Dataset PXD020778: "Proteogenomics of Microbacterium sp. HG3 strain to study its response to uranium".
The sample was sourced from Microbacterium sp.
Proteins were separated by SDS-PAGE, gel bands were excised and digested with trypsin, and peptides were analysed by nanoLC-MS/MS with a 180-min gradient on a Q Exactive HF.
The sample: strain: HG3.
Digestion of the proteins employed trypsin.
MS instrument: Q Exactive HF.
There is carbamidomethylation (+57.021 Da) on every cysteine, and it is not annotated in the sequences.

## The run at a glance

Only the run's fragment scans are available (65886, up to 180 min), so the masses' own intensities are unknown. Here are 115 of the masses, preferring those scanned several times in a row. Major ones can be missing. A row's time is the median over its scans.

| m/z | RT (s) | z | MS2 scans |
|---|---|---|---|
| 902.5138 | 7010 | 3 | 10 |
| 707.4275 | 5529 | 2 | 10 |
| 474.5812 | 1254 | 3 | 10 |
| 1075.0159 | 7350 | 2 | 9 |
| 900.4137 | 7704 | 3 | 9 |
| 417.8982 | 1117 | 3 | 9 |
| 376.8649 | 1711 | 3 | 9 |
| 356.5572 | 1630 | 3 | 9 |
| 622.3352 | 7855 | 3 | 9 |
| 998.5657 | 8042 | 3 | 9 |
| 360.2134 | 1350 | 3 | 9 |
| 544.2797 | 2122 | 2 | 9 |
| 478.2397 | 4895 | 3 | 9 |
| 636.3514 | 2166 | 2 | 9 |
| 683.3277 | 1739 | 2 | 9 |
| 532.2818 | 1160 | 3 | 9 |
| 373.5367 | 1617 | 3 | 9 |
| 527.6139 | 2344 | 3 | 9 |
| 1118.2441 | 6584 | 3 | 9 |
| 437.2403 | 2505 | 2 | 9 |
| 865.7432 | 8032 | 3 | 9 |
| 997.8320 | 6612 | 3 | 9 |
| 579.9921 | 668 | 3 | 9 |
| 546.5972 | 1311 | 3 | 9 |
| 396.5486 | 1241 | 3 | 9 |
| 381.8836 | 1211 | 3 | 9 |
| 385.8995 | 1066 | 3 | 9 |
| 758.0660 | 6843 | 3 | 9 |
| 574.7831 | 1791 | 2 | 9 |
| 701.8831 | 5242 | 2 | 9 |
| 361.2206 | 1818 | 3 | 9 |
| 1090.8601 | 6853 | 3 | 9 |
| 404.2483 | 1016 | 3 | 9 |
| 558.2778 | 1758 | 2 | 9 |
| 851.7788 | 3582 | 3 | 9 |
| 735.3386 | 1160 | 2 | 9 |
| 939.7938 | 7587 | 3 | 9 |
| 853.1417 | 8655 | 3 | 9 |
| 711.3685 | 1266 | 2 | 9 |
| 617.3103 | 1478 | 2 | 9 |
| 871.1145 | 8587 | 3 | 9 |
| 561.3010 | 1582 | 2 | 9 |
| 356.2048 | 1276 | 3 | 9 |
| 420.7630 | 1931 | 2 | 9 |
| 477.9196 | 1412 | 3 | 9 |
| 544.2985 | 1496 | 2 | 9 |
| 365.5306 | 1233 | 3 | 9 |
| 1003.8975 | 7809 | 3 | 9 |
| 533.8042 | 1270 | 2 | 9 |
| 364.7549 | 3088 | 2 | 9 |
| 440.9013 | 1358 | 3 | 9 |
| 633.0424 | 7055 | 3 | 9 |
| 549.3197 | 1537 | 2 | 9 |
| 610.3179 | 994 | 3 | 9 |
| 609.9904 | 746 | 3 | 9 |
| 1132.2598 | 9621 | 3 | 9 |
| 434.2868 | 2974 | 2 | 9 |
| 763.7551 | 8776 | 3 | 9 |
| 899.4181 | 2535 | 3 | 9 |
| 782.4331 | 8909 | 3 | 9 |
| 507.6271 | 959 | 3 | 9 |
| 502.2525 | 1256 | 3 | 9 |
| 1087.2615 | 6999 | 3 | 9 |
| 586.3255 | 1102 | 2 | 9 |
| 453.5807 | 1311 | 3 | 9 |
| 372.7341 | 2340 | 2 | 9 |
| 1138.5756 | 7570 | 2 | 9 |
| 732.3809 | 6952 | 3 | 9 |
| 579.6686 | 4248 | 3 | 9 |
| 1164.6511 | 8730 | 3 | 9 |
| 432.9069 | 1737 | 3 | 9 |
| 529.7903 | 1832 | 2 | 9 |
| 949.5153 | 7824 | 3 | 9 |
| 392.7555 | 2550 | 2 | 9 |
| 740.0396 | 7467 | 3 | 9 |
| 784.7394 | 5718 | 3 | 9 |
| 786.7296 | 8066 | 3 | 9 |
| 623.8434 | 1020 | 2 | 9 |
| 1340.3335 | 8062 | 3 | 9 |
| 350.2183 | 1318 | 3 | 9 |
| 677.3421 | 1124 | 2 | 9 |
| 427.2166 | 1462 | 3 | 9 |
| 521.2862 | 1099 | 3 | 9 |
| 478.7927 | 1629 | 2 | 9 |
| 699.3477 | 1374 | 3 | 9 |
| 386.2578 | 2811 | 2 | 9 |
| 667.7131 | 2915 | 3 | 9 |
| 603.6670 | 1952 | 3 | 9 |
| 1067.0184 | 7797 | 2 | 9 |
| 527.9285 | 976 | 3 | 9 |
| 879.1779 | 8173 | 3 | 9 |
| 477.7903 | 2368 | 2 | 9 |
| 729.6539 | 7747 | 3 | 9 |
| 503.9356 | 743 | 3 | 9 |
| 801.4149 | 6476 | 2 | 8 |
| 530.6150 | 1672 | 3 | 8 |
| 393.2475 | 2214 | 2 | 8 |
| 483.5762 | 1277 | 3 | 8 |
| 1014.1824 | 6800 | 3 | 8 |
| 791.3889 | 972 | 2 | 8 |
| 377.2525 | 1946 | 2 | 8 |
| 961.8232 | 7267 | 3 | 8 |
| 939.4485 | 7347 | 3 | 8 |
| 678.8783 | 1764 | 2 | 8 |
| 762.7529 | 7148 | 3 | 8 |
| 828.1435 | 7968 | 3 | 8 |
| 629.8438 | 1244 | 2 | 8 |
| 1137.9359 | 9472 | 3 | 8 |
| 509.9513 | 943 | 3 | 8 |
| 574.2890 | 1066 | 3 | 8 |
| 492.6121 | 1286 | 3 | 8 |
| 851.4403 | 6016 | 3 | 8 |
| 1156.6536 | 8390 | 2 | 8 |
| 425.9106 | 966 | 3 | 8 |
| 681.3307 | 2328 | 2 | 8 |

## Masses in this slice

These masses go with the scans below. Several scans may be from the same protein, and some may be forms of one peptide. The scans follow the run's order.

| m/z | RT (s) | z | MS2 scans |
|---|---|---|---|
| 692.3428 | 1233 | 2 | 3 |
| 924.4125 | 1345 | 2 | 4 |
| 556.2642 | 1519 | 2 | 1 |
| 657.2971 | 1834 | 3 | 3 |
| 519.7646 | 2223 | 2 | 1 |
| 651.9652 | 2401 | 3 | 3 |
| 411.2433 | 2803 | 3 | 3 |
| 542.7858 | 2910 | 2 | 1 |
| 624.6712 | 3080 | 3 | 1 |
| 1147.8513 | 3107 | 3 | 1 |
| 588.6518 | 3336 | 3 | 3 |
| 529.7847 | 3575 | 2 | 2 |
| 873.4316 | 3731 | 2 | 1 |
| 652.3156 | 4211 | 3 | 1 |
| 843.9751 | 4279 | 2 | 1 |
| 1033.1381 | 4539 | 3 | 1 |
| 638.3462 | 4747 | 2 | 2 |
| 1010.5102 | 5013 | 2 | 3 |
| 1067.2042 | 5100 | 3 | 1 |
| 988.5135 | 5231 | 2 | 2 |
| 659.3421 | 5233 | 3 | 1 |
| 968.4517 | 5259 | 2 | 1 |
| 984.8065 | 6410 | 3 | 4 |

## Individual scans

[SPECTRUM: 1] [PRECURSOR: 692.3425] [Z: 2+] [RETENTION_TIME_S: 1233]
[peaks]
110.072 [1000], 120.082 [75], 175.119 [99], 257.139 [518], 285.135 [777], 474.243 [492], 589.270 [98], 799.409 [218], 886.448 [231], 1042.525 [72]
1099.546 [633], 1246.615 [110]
Interpretation: HFGGVSPIN[Deamidated]GQNR (98%)
Annotation: {"110.07": "imm. H", "285.14": "b2", "1099.55": "y11", "257.14": "a2", "474.24": "y4", "886.45": "y8", "799.41": "y7", "1246.62": "y12", "175.12": "y1", "589.27": "y5", "120.08": "imm. F", "1042.53": "y10"}

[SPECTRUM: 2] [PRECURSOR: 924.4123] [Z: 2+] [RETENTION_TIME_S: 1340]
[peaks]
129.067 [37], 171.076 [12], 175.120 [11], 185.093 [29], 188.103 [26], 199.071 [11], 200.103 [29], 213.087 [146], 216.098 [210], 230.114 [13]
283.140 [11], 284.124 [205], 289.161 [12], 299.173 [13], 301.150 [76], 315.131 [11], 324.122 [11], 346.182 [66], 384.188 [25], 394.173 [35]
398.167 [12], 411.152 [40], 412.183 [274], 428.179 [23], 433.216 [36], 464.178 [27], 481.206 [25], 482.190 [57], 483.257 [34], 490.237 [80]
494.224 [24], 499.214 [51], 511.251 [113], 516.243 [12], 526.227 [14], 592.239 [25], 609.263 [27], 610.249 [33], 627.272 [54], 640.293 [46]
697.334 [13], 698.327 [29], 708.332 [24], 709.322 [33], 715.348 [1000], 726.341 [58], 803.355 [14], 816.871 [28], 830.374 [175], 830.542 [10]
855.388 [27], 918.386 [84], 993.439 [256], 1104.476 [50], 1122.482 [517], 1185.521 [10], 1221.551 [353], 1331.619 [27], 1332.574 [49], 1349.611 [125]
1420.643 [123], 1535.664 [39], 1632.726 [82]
Interpretation: TNPDAQVEYDPQGSGGGR (99%)
Annotation: {"715.35": "y8", "1122.48": "y11", "1221.55": "y12", "412.18": "internal PDAQ", "993.44": "y10", "216.10": "b2", "284.12": "internal PDA", "830.37": "y9", "213.09": "internal PD", "1349.61": "y13", "1420.64": "y14", "511.25": "internal PDAQV", "1632.73": "y16", "490.24": "y6", "346.18": "y4", "726.34": "b7", "482.19": "b5-17", "627.27": "b6", "499.21": "b5", "1104.48": "y11-18", "1332.57": "y13-17", "640.29": "internal PDAQVE", "411.15": "b4-17", "1535.66": "y15", "433.22": "y5", "709.32": "b7-17", "610.25": "b6-17", "200.10": "internal AQ", "185.09": "internal PD-28", "698.33": "y8-17", "816.87": "y16^2", "855.39": "b8", "609.26": "b6-18", "188.10": "a2", "481.21": "b5-18", "708.33": "b7-18", "428.18": "b4", "299.17": "internal AQV", "697.33": "y8-18", "398.17": "internal NPDA", "289.16": "y3", "175.12": "y1", "283.14": "internal PQG", "199.07": "b2-17", "315.13": "internal DAQ"}

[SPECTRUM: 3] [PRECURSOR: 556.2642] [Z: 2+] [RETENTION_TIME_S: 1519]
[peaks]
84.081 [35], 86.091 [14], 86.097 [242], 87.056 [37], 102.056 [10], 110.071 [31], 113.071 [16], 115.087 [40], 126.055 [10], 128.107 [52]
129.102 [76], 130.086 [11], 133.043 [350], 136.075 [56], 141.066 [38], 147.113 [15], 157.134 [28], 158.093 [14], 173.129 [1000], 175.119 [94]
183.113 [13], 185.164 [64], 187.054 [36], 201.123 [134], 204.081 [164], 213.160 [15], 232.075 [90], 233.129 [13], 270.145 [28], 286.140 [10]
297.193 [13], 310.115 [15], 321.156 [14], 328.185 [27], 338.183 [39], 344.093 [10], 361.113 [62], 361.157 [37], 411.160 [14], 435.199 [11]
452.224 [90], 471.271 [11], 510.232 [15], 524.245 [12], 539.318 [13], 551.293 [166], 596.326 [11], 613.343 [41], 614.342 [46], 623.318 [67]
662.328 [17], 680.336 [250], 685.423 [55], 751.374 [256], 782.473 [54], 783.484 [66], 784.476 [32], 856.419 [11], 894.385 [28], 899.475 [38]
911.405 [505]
Interpretation: SICAEVNYR (99%)
Annotation: {"173.13": "a2", "911.41": "y7", "133.04": "imm. C(cam)", "751.37": "y6", "680.34": "y5", "86.10": "imm. L/I", "551.29": "y4", "204.08": "internal CA-28", "201.12": "b2", "175.12": "y1", "232.08": "internal CA", "452.22": "y3", "136.08": "imm. Y", "338.18": "y2", "87.06": "imm. N", "361.16": "b3", "894.39": "y7-17", "662.33": "y5-18", "158.09": "y1-17", "321.16": "y2-17", "183.11": "b2-18", "435.20": "y3-17", "102.06": "imm. E"}

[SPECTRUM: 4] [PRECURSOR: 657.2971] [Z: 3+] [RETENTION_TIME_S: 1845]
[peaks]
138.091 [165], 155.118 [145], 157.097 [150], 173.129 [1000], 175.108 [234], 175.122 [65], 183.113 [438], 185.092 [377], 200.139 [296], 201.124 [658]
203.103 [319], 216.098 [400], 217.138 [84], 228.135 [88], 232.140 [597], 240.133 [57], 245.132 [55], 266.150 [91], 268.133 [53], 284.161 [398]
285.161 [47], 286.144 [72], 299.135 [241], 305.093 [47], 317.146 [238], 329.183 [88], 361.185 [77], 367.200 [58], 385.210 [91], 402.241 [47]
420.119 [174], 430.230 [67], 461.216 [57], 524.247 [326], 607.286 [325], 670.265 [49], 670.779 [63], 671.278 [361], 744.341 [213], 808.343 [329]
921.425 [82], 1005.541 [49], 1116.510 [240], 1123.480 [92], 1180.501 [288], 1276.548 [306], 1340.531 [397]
Interpretation: VTTTNICGSDLHM[Oxidation]YEGR (99%)
Annotation: {"173.13": "a2", "201.12": "b2", "232.14": "y2", "183.11": "b2-18", "216.10": "internal TN", "284.16": "b3-18", "1340.53": "y11", "185.09": "internal TT-18", "671.28": "y5", "808.34": "y6", "524.25": "y4", "607.29": "y5-64", "203.10": "internal TT", "200.14": "internal NI-28", "1180.50": "y10", "299.14": "internal TTN-18", "1116.51": "y10-64", "317.15": "internal TTN", "175.11": "internal TT-28", "744.34": "y6-64", "420.12": "internal CGSD", "1123.48": "y9", "385.21": "b4-18", "329.18": "internal TNI", "228.14": "internal NI", "921.43": "y7", "361.19": "y3", "430.23": "internal TTNI", "175.12": "y1", "670.78": "y11^2", "461.22": "y7^2", "305.09": "internal CGS"}

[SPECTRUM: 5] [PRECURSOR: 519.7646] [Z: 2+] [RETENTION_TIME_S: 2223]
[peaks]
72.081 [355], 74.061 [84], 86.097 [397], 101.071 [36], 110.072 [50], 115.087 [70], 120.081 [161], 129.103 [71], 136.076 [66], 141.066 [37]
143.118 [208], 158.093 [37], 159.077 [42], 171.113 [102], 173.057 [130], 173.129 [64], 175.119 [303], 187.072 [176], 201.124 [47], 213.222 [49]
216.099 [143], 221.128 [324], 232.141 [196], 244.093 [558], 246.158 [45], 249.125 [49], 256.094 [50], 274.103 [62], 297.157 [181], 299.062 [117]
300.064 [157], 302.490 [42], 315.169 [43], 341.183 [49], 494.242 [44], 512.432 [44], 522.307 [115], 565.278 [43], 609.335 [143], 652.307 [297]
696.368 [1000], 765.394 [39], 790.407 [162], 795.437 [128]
Interpretation: GDAVSSYLAR (99%)
Annotation: {"696.37": "y6", "244.09": "b3", "86.10": "imm. L/I", "72.08": "imm. V", "175.12": "y1", "143.12": "internal AV-28", "187.07": "internal DA", "609.34": "y5", "216.10": "a3", "173.06": "b2", "795.44": "y7", "522.31": "y4", "171.11": "internal AV", "136.08": "imm. Y", "246.16": "y2", "159.08": "internal DA-28", "158.09": "y1-17"}

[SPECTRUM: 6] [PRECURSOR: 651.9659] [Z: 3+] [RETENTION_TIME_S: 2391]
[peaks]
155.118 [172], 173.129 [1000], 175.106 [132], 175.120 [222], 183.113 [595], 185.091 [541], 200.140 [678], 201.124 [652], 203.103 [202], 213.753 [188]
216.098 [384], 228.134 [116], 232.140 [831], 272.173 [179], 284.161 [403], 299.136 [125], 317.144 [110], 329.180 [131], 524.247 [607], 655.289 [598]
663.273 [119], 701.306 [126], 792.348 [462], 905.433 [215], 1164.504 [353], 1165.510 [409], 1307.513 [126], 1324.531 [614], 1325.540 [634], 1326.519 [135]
Relative to scan 4, this peptide measures about 15.99 Da lighter. The peaks in common include scan 4's b2, y1, y2 and y4. Moved by the same mass: that scan's y5 to 655.29, y6 to 792.35, y7 to 905.43, y10 to 1164.50, y11 to 1324.53.
Interpretation: VTTTNICGSDLHMYEGR (99%)
Annotation: {"173.13": "a2", "232.14": "y2", "200.14": "internal NI-28", "201.12": "b2", "1325.54": "y11 M+1", "1324.53": "y11", "524.25": "y4", "655.29": "y5", "183.11": "b2-18", "185.09": "internal TT-18", "792.35": "y6", "1165.51": "y10 M+1", "284.16": "b3-18", "216.10": "internal TN", "1164.50": "y10", "175.12": "y1", "905.43": "y7", "203.10": "internal TT", "329.18": "internal TNI", "1307.51": "y11-17", "299.14": "internal TTN-18", "228.13": "internal NI", "317.14": "internal TTN"}

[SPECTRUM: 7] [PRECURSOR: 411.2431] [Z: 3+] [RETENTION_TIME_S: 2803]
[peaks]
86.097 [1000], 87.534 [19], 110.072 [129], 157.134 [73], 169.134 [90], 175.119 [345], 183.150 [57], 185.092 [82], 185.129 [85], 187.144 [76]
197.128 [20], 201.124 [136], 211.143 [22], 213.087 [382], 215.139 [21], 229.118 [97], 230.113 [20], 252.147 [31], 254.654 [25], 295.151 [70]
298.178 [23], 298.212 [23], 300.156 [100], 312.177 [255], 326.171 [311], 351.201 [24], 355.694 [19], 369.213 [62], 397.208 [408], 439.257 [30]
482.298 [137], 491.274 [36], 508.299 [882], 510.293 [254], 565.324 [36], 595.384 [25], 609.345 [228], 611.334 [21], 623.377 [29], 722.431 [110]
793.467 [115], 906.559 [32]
Interpretation: LPDLAITPVHR (99%)
Annotation: {"86.10": "imm. L/I", "508.30": "y4", "397.21": "internal PDLA", "213.09": "internal PD", "175.12": "y1", "326.17": "b3", "312.18": "y2", "510.29": "b5", "609.35": "y5", "482.30": "a5", "201.12": "internal DL-28", "110.07": "imm. H", "793.47": "y7", "722.43": "y6", "300.16": "internal DLA", "229.12": "internal DL", "169.13": "internal PV-28", "185.13": "internal LA", "185.09": "internal PD-28", "187.14": "internal IT-28", "157.13": "internal LA-28", "295.15": "y2-17", "183.15": "a2", "491.27": "y4-17", "906.56": "y8", "439.26": "b4", "623.38": "b6", "595.38": "a6", "254.65": "y4^2", "298.21": "internal LAI", "298.18": "a3", "211.14": "b2", "215.14": "internal IT", "197.13": "internal PV"}

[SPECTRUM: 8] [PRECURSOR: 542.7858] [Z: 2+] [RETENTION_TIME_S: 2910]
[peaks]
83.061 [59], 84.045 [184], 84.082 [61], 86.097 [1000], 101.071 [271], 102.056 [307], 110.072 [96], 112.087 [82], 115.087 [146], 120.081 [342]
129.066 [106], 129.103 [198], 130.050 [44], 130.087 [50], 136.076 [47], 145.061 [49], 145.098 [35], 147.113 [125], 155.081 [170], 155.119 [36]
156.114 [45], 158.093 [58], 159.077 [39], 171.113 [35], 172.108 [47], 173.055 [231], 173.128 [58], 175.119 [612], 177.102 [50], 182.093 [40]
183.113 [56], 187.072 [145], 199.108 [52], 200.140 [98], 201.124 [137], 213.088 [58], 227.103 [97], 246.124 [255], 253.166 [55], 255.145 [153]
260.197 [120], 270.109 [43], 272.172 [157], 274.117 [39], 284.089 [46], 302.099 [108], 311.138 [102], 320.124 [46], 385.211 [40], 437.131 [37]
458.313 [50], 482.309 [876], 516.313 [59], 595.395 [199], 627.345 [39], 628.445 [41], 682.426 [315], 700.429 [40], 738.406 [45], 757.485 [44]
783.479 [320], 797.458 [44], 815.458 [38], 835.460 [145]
Interpretation: DGETSLPLPR (99%)
Annotation: {"86.10": "imm. L/I", "482.31": "y4", "175.12": "y1", "783.48": "y7", "682.43": "y6", "102.06": "imm. E", "173.06": "b2", "595.40": "y5", "84.05": "imm. E-18", "272.17": "y2", "255.15": "y2-17", "187.07": "internal GE", "201.12": "internal SL", "302.10": "b3", "112.09": "imm. R-17", "173.13": "internal SL-28", "158.09": "y1-17", "183.11": "internal SL-18", "145.06": "a2", "284.09": "b3-18", "159.08": "internal GE-28"}
Probable second peptide in the scan: LRDLEGLLR, charge 2, m/z 542.83; its peaks: y4 458.31, b5 627.35, b7 797.46, y7 815.46

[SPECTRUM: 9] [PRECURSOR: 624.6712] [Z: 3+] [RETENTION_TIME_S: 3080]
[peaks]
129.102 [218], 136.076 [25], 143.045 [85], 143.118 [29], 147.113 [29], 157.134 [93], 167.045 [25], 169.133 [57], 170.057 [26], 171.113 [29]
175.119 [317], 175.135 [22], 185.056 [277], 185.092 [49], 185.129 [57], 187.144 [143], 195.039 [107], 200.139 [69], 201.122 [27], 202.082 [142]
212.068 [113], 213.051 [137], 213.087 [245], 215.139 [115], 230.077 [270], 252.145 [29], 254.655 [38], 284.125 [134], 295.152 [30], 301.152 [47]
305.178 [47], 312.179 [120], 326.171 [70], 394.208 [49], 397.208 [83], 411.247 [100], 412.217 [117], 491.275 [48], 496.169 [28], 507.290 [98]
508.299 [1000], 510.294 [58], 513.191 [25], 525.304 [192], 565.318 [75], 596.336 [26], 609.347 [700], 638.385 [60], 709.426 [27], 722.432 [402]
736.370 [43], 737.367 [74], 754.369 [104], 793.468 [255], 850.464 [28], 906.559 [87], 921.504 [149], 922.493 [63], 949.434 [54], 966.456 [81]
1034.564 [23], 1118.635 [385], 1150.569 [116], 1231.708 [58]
Compared with scan 7, this peptide measures about 640.28 Da heavier. Recurring here: scan 7's y1, y2, y4, y4^2, y5, y6, y7 and y8. Moved by the same mass: scan 7's b3 to 966.46 (b9 here), b5 to 1150.57 (b11 here).
Interpretation: DNPDAKLPDLAITPVHR (99%)
Annotation: {"508.30": "y4", "609.35": "y5", "722.43": "y6", "1118.64": "y10", "175.12": "y1", "230.08": "b2", "793.47": "y7", "213.09": "internal PD", "525.30": "internal PDAKL", "187.14": "internal IT-28", "202.08": "a2", "213.05": "b2-17", "284.13": "internal PDA", "312.18": "y2", "412.22": "internal PDAK", "1150.57": "b11", "215.14": "internal IT", "212.07": "b2-18", "754.37": "b7", "411.25": "y3", "157.13": "internal LA-28", "906.56": "y8", "397.21": "internal PDLA", "966.46": "b9", "326.17": "internal LPD", "200.14": "internal AK", "510.29": "internal PDLAI", "1231.71": "y11", "185.13": "internal LA", "949.43": "b9-17", "185.09": "internal PD-28", "491.28": "y4-17", "305.18": "y5^2", "736.37": "b7-18", "254.66": "y4^2", "295.15": "y2-17", "496.17": "b5-17", "513.19": "b5"}

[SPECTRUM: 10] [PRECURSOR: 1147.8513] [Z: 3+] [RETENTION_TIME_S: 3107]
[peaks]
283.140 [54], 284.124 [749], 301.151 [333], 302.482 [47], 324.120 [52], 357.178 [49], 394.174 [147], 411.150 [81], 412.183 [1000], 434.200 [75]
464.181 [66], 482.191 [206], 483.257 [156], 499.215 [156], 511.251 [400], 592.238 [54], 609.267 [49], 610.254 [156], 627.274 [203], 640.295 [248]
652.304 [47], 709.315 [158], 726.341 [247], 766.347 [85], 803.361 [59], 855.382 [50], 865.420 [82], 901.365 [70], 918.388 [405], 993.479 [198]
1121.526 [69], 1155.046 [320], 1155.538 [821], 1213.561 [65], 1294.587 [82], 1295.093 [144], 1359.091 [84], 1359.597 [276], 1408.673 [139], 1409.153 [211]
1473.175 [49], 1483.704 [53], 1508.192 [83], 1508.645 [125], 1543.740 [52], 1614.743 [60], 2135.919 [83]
Against scan 2, this peptide measures about 1593.72 Da heavier. The peaks in common include scan 2's b5, b6, b7 and b8.
Interpretation: TNPDAQVEYDPQGSGGGRESFQQGAVNFAGSDR (90%)
Annotation: {"412.18": "internal PDAQ", "1155.54": "y23^2 M+1", "284.12": "internal PDA", "511.25": "internal PDAQV", "1155.05": "y23^2", "640.30": "internal PDAQVE", "726.34": "b7", "482.19": "b5-17", "627.27": "b6", "993.48": "y10", "709.32": "b7-17", "499.22": "b5", "610.25": "b6-17", "766.35": "y7", "865.42": "y8", "411.15": "b4-17", "434.20": "y4", "1121.53": "y11", "283.14": "internal PQG", "1483.70": "y14", "855.38": "b8", "357.18": "internal QVE", "609.27": "b6-18", "652.30": "y6"}

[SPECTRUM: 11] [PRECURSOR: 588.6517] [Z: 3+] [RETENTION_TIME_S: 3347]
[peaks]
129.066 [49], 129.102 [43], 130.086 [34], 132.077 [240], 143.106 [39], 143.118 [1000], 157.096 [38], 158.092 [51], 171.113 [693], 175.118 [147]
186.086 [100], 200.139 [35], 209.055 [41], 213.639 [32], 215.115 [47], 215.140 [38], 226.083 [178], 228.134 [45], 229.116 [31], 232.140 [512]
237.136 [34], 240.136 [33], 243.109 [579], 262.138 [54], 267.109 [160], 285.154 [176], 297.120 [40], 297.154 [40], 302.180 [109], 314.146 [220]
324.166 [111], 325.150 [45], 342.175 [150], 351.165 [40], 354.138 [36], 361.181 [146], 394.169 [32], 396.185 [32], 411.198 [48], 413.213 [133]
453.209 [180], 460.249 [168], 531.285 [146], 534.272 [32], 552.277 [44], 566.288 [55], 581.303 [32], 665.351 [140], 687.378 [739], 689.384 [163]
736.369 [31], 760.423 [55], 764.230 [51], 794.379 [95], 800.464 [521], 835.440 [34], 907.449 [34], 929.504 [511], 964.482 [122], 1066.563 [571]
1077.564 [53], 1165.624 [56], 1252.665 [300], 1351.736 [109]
Interpretation: VANQVSVHEIVGAVEGR (99%)
Annotation: {"143.12": "a2", "687.38": "y7", "171.11": "b2", "243.11": "internal NQ", "1066.56": "y10", "800.46": "y8", "232.14": "y2", "929.50": "y9", "1252.67": "y12", "314.15": "internal ANQ", "453.21": "internal SVHE", "285.15": "b3", "460.25": "y4", "267.11": "internal HE", "342.18": "internal NQV", "175.12": "y1", "361.18": "y3", "531.29": "y5", "413.21": "b4", "964.48": "b9", "324.17": "internal SVH", "1351.74": "y13", "186.09": "internal AN", "1165.62": "y11", "1077.56": "b10", "158.09": "y1-17", "129.07": "internal GA", "215.12": "y2-17", "228.13": "internal QV", "129.10": "internal VG-28", "157.10": "internal VG", "200.14": "internal QV-28", "237.14": "internal VH", "835.44": "b8", "396.19": "b4-17", "581.30": "b6-18", "229.12": "internal VE"}

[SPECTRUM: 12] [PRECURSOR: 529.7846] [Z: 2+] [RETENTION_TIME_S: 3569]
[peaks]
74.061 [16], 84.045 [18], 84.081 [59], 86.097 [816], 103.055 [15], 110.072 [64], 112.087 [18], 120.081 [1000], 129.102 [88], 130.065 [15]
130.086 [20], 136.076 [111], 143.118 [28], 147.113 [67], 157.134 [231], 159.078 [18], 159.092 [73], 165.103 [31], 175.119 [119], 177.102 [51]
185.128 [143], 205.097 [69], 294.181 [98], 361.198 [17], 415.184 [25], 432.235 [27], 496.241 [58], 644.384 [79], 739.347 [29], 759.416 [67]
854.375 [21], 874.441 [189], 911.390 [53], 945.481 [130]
Interpretation: IADDIVAWR (99%)
Annotation: {"86.10": "imm. L/I", "157.13": "a2", "874.44": "y7", "185.13": "b2", "945.48": "y8", "175.12": "y1", "644.38": "y5", "159.09": "imm. W", "759.42": "y6", "432.24": "y3", "415.18": "b4", "112.09": "imm. R-17", "361.20": "y2"}

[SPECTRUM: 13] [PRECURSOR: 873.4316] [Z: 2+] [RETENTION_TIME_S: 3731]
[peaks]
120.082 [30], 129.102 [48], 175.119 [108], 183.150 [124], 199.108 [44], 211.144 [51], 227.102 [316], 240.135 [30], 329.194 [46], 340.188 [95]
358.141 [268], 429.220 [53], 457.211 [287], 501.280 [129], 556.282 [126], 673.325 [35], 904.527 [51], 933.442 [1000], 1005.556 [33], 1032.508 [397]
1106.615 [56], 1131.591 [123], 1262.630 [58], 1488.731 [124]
Interpretation: ASVPEMVVPYGDTAPGR (99%)
Annotation: {"933.44": "y9", "1032.51": "y10", "227.10": "internal PE", "457.21": "internal VPEM", "501.28": "y5", "556.28": "internal PEMVV", "1488.73": "y14", "1131.59": "y11", "175.12": "y1", "1262.63": "y12", "329.19": "y3", "199.11": "internal PE-28", "673.33": "y7", "240.14": "b3-18"}

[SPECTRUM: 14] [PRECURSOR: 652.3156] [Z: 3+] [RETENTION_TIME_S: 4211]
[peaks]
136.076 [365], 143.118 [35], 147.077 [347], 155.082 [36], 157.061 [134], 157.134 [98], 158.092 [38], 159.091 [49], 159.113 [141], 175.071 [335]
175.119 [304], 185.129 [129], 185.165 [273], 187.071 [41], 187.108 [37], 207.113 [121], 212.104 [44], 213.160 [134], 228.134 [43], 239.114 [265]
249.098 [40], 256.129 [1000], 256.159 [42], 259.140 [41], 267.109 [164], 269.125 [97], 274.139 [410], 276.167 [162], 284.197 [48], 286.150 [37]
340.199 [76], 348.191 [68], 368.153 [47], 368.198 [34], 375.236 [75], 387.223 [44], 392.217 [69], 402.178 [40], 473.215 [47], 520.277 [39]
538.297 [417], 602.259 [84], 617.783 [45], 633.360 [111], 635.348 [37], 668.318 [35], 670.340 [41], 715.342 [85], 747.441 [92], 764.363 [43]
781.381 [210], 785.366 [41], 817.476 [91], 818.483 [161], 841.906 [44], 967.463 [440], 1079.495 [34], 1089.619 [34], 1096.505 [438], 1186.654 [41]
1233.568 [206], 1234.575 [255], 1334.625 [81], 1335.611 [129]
Interpretation: SSVLAYTHEWQDYVTR (99%)
Annotation: {"256.13": "b3-18", "967.46": "y7", "1096.51": "y8", "538.30": "y4", "274.14": "b3", "136.08": "imm. Y", "147.08": "a2", "175.07": "b2", "175.12": "y1", "185.17": "internal VL-28", "239.11": "internal TH", "1234.58": "y9 M+1", "781.38": "y6", "1233.57": "y9", "267.11": "internal HE", "276.17": "y2", "159.11": "internal SV-28", "157.06": "b2-18", "213.16": "internal VL", "185.13": "internal LA", "157.13": "internal LA-28", "1334.63": "y10", "375.24": "y3", "348.19": "internal LAY", "159.09": "imm. W", "284.20": "internal VLA", "473.22": "internal AYTH", "387.22": "b4", "764.36": "y6-17", "259.14": "y2-17", "402.18": "internal YTH", "249.10": "internal HE-18", "158.09": "y1-17", "187.11": "internal SV"}

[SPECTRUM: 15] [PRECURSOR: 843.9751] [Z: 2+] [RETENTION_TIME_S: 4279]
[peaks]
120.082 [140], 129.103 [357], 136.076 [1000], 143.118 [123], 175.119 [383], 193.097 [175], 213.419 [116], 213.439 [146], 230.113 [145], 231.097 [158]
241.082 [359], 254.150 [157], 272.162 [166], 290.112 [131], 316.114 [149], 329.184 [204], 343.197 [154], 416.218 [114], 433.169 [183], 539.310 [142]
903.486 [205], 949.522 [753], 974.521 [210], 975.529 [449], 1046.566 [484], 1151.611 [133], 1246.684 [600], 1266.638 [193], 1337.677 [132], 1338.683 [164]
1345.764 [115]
Interpretation: LSAAVSLAASSAGVDVIR (90%)
Annotation: {"175.12": "y1", "974.52": "y10", "903.49": "y9", "272.16": "b3", "254.15": "b3-18", "343.20": "b4"}

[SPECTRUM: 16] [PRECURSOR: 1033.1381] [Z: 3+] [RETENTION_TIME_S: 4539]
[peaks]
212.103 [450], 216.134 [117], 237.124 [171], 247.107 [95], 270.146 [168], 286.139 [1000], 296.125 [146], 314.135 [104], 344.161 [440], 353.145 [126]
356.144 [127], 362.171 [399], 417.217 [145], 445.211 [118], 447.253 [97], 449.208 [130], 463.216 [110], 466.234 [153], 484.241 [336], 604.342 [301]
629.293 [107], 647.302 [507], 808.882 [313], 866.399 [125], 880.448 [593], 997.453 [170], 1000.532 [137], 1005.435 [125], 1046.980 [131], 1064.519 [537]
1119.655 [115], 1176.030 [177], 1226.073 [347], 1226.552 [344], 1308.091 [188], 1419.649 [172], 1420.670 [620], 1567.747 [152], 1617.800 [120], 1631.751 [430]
Interpretation: IGDPTYTEQVFDDGSGTRYDFEGATISR (90%)
Annotation: {"286.14": "b3", "880.45": "y8", "647.30": "b6", "344.16": "internal PTY-18", "362.17": "internal PTY", "1226.07": "y22^2", "484.24": "b5", "808.88": "y15^2", "604.34": "y6", "997.45": "y18^2", "466.23": "b5-18", "296.13": "internal DPT-18", "1046.98": "y19^2", "866.40": "y16^2", "1005.44": "b9", "463.22": "internal PTYT", "629.29": "b6-18", "314.14": "internal DPT"}

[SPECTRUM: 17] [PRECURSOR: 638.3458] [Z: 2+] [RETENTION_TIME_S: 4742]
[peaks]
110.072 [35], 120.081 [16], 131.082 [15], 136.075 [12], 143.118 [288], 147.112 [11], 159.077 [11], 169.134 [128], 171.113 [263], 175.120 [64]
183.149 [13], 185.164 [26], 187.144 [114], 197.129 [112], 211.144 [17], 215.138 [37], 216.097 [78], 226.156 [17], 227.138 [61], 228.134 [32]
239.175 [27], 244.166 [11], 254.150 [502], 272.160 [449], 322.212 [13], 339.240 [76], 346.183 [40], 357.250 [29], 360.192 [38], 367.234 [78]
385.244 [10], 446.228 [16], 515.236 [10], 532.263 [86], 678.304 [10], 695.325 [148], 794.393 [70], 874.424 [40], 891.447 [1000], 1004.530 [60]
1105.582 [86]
Interpretation: GITLPVYWGNR (99%)
Annotation: {"891.45": "y7", "254.15": "b3-18", "272.16": "b3", "143.12": "a2", "171.11": "b2", "695.33": "y5", "169.13": "internal PV-28", "187.14": "internal IT-28", "197.13": "internal PV", "532.26": "y4", "1105.58": "y9", "367.23": "b4-18", "794.39": "y6", "175.12": "y1", "1004.53": "y8", "346.18": "y3", "874.42": "y7-17", "360.19": "internal PVY", "215.14": "internal IT", "357.25": "a4", "211.14": "internal LP", "446.23": "y7^2", "183.15": "internal LP-28", "136.08": "imm. Y", "244.17": "a3", "515.24": "y4-17", "385.24": "b4", "678.30": "y5-17"}

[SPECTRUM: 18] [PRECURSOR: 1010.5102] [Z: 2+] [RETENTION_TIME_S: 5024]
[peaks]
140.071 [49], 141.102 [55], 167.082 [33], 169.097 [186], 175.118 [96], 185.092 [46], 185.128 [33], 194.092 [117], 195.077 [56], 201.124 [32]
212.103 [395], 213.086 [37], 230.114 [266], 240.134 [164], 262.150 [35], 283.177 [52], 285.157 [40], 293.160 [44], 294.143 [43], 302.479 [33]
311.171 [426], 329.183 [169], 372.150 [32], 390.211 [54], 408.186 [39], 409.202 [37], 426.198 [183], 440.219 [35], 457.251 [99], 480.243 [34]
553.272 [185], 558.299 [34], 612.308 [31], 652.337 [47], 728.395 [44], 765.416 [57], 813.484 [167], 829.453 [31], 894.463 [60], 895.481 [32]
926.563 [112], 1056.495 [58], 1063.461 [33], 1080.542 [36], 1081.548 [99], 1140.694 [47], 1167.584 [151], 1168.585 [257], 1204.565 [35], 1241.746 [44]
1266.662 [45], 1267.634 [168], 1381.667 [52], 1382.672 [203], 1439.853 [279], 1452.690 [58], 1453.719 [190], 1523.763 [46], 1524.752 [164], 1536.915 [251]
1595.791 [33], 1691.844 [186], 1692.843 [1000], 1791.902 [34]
Interpretation: QTVPAAADVSWELVYQSR (99%)
Annotation: {"311.17": "b3-18", "212.10": "b2-18", "230.11": "b2", "1691.84": "y15", "553.27": "y4", "426.20": "internal PAAAD", "329.18": "b3", "240.13": "internal PAA", "1167.58": "y9", "175.12": "y1", "894.46": "y7", "1452.69": "y12", "765.42": "y6", "390.21": "y3", "1381.67": "y11", "652.34": "y5", "1523.76": "y13", "1266.66": "y10", "213.09": "b2-17", "409.20": "b4-17", "1080.54": "y8", "262.15": "y2", "480.24": "b5-17"}

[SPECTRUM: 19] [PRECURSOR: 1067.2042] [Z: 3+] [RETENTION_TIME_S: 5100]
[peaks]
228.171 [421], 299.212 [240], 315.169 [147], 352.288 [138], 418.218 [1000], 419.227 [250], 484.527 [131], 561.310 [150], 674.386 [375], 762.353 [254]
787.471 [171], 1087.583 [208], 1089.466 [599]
Interpretation: VKADFILANDPDADRLAVAIPDDSAADGWR with an M+2 precursor (85%); or VKADFILANDPDADRLAVAIPDDSAEGGWR with an M+2 precursor (5%)
Another sequence also explains some of the peaks.
Annotation for the leading candidate: {"418.22": "y3", "1089.47": "y10", "228.17": "b2", "674.39": "b6", "762.35": "y7", "299.21": "b3", "1087.58": "b10", "787.47": "b7", "561.31": "b5", "315.17": "internal KAD"}

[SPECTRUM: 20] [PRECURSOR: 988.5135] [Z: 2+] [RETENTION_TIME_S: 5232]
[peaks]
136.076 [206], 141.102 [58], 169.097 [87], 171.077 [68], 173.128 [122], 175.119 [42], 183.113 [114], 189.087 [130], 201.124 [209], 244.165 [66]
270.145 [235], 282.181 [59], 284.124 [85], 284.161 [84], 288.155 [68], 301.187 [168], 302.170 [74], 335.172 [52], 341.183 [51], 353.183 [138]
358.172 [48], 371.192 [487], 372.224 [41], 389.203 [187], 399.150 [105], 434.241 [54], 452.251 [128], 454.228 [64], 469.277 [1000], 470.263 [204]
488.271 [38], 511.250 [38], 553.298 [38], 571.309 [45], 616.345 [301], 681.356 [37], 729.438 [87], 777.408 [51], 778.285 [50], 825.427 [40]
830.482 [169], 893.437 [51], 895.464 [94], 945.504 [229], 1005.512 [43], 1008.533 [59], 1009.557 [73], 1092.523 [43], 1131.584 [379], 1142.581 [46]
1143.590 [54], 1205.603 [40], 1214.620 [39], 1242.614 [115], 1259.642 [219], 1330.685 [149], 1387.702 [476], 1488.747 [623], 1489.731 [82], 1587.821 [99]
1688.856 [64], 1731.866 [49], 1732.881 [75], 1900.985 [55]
Interpretation: STVTVTGAQWDTLFPAGPK (99%)
Annotation: {"469.28": "y5", "1488.75": "y14", "371.19": "b4-18", "1387.70": "y13", "1131.58": "y10", "616.35": "y6", "270.15": "b3-18", "945.50": "y9", "1259.64": "y11", "201.12": "internal TV", "470.26": "b5-18", "389.20": "b4", "830.48": "y8", "301.19": "y3", "1330.69": "y12", "189.09": "b2", "452.25": "y5-17", "173.13": "internal TV-28", "1242.61": "y11-17", "183.11": "internal TV-18", "1587.82": "y15", "169.10": "internal PA", "284.16": "y3-17", "1489.73": "b14-18", "302.17": "internal TVT", "171.08": "b2-18", "288.16": "b3", "244.17": "y2", "1688.86": "y16", "141.10": "internal PA-28", "358.17": "internal TGAQ", "571.31": "b6-18", "372.22": "y4", "488.27": "b5"}

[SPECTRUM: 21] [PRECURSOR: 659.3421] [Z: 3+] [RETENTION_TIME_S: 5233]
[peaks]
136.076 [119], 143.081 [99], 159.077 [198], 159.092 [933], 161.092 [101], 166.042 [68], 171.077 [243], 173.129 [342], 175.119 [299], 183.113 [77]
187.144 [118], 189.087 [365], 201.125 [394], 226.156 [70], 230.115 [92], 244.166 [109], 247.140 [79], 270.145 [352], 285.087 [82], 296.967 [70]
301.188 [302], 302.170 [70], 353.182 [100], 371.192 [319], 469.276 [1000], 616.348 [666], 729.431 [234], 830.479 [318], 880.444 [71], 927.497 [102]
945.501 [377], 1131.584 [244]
The same neutral mass as scan 20, in a different charge state and at about the same time. Recurring here: that scan's b2, y2, y3, y5, y6, y8, y9 and y10.
Interpretation: STVTVTGAQWDTLFPAGPK (99%)
Annotation: {"469.28": "y5", "159.09": "imm. W", "616.35": "y6", "201.13": "internal TV", "945.50": "y9", "189.09": "b2", "270.15": "b3-18", "173.13": "internal TV-28", "371.19": "b4-18", "830.48": "y8", "301.19": "y3", "1131.58": "y10", "171.08": "b2-18", "729.43": "y7", "159.08": "internal TG", "244.17": "y2", "927.50": "y9-18", "161.09": "a2", "230.12": "internal TGA", "183.11": "internal TV-18", "302.17": "internal TVT", "226.16": "y2-18"}

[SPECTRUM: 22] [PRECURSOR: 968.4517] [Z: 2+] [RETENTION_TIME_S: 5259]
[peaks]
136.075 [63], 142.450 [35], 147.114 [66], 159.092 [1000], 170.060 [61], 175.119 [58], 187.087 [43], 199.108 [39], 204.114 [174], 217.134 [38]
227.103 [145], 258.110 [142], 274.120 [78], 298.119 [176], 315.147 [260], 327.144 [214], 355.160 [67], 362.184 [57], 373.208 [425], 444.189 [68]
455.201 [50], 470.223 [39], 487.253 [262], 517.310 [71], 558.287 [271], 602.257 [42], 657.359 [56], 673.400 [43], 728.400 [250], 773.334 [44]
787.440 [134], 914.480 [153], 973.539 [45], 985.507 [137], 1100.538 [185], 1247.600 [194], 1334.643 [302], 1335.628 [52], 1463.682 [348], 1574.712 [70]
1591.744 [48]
Interpretation: ASWQESFDAWAVANPEK (99%)
Annotation: {"159.09": "imm. W", "373.21": "y3", "1463.68": "y13", "1334.64": "y12", "558.29": "y5", "487.25": "y4", "315.15": "internal WQ", "728.40": "y7", "327.14": "b3-18", "1247.60": "y11", "1100.54": "y10", "914.48": "y8", "227.10": "internal PE", "258.11": "internal QE", "985.51": "y9", "274.12": "internal SW", "1574.71": "y14-17", "444.19": "internal WQE", "147.11": "y1", "657.36": "y6", "455.20": "b4-18", "1591.74": "y14", "602.26": "b5", "199.11": "internal PE-28", "470.22": "y4-17"}

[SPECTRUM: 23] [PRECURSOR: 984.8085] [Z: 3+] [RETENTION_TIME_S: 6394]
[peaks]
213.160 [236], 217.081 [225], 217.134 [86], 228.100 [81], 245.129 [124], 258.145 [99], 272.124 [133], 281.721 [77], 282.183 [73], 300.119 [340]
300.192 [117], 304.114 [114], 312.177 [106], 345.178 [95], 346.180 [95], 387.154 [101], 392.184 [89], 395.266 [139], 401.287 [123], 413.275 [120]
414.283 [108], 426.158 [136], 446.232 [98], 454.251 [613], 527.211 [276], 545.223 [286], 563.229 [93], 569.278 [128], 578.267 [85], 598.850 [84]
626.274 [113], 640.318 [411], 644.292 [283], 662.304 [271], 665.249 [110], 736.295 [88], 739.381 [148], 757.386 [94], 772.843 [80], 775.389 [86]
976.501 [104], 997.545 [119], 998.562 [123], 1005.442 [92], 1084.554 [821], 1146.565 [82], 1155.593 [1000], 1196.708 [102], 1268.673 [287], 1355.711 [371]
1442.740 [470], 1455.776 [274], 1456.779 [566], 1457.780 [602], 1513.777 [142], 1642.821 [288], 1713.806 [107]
Interpretation: TSESSAVLYDWAEASSIATPFVADAAHR (99%)
Annotation: {"1155.59": "y11", "1084.55": "y10", "454.25": "y4", "1442.74": "y14", "640.32": "y6", "1355.71": "y13", "300.12": "b3-18", "1642.82": "y16", "1268.67": "y12", "545.22": "b6-18", "644.29": "b7-18", "662.30": "b7", "213.16": "internal VL", "217.08": "internal SE", "739.38": "y7", "1513.78": "y15", "272.12": "internal AEA", "569.28": "y5", "245.13": "internal PF", "304.11": "internal SES", "312.18": "y2", "387.15": "b4-18", "258.15": "internal SAV", "345.18": "internal SSAV", "757.39": "y15^2", "563.23": "b6", "392.18": "internal LYD", "775.39": "b8", "217.13": "internal PF-28"}

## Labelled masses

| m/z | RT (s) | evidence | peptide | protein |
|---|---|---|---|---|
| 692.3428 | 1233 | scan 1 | HFGGVSPIN[Deamidated]GQNR | cpfC |
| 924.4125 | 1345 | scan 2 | TNPDAQVEYDPQGSGGGR | pstS |
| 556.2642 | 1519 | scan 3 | SICAEVNYR | - |
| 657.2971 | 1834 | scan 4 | VTTTNICGSDLHM[Oxidation]YEGR | - |
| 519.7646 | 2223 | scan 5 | GDAVSSYLAR | Peptide ABC transporter permease (A0A4Y4B875) |
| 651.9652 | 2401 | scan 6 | VTTTNICGSDLHMYEGR | - |
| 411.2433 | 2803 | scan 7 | LPDLAITPVHR | pstS |
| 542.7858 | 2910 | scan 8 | DGETSLPLPR | - |
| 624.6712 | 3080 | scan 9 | DNPDAKLPDLAITPVHR | pstS |
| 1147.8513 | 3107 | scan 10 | TNPDAQVEYDPQGSGGGRESFQQGAVNFAGSDR | pstS |
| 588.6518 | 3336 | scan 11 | VANQVSVHEIVGAVEGR | - |
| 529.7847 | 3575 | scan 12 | IADDIVAWR | - |
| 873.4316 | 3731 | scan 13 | ASVPEMVVPYGDTAPGR | Amine oxidase (A0AAJ5V9W1) |
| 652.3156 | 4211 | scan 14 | SSVLAYTHEWQDYVTR | - |
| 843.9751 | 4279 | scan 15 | LSAAVSLAASSAGVDVIR | - |
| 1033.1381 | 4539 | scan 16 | IGDPTYTEQVFDDGSGTRYDFEGATISR | - |
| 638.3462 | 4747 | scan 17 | GITLPVYWGNR | cpfC |
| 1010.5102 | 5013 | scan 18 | QTVPAAADVSWELVYQSR | cpfC |
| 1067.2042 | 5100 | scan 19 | VKADFILANDPDADRLAVAIPDDSAADGWR with an M+2 precursor | - |
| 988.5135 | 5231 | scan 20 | STVTVTGAQWDTLFPAGPK | - |
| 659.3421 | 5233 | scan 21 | STVTVTGAQWDTLFPAGPK | - |
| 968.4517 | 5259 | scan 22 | ASWQESFDAWAVANPEK | - |
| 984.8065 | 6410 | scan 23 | TSESSAVLYDWAEASSIATPFVADAAHR | - |

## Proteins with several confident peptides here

- Scans 1, 17 and 18: 3 peptides of Coproporphyrin III ferrochelatase (cpfC, A0AAJ6AQV1, Microbacterium maritypicum). These scans cover residues 73-85, 99-109 and 250-267 of its 394 residues.
- Scans 2, 7, 9 and 10: 4 peptides of Phosphate-binding protein (pstS, A0AAD3ZZ15, Microbacterium maritypicum). These scans cover residues 69-101 and 170-186 of its 368 residues.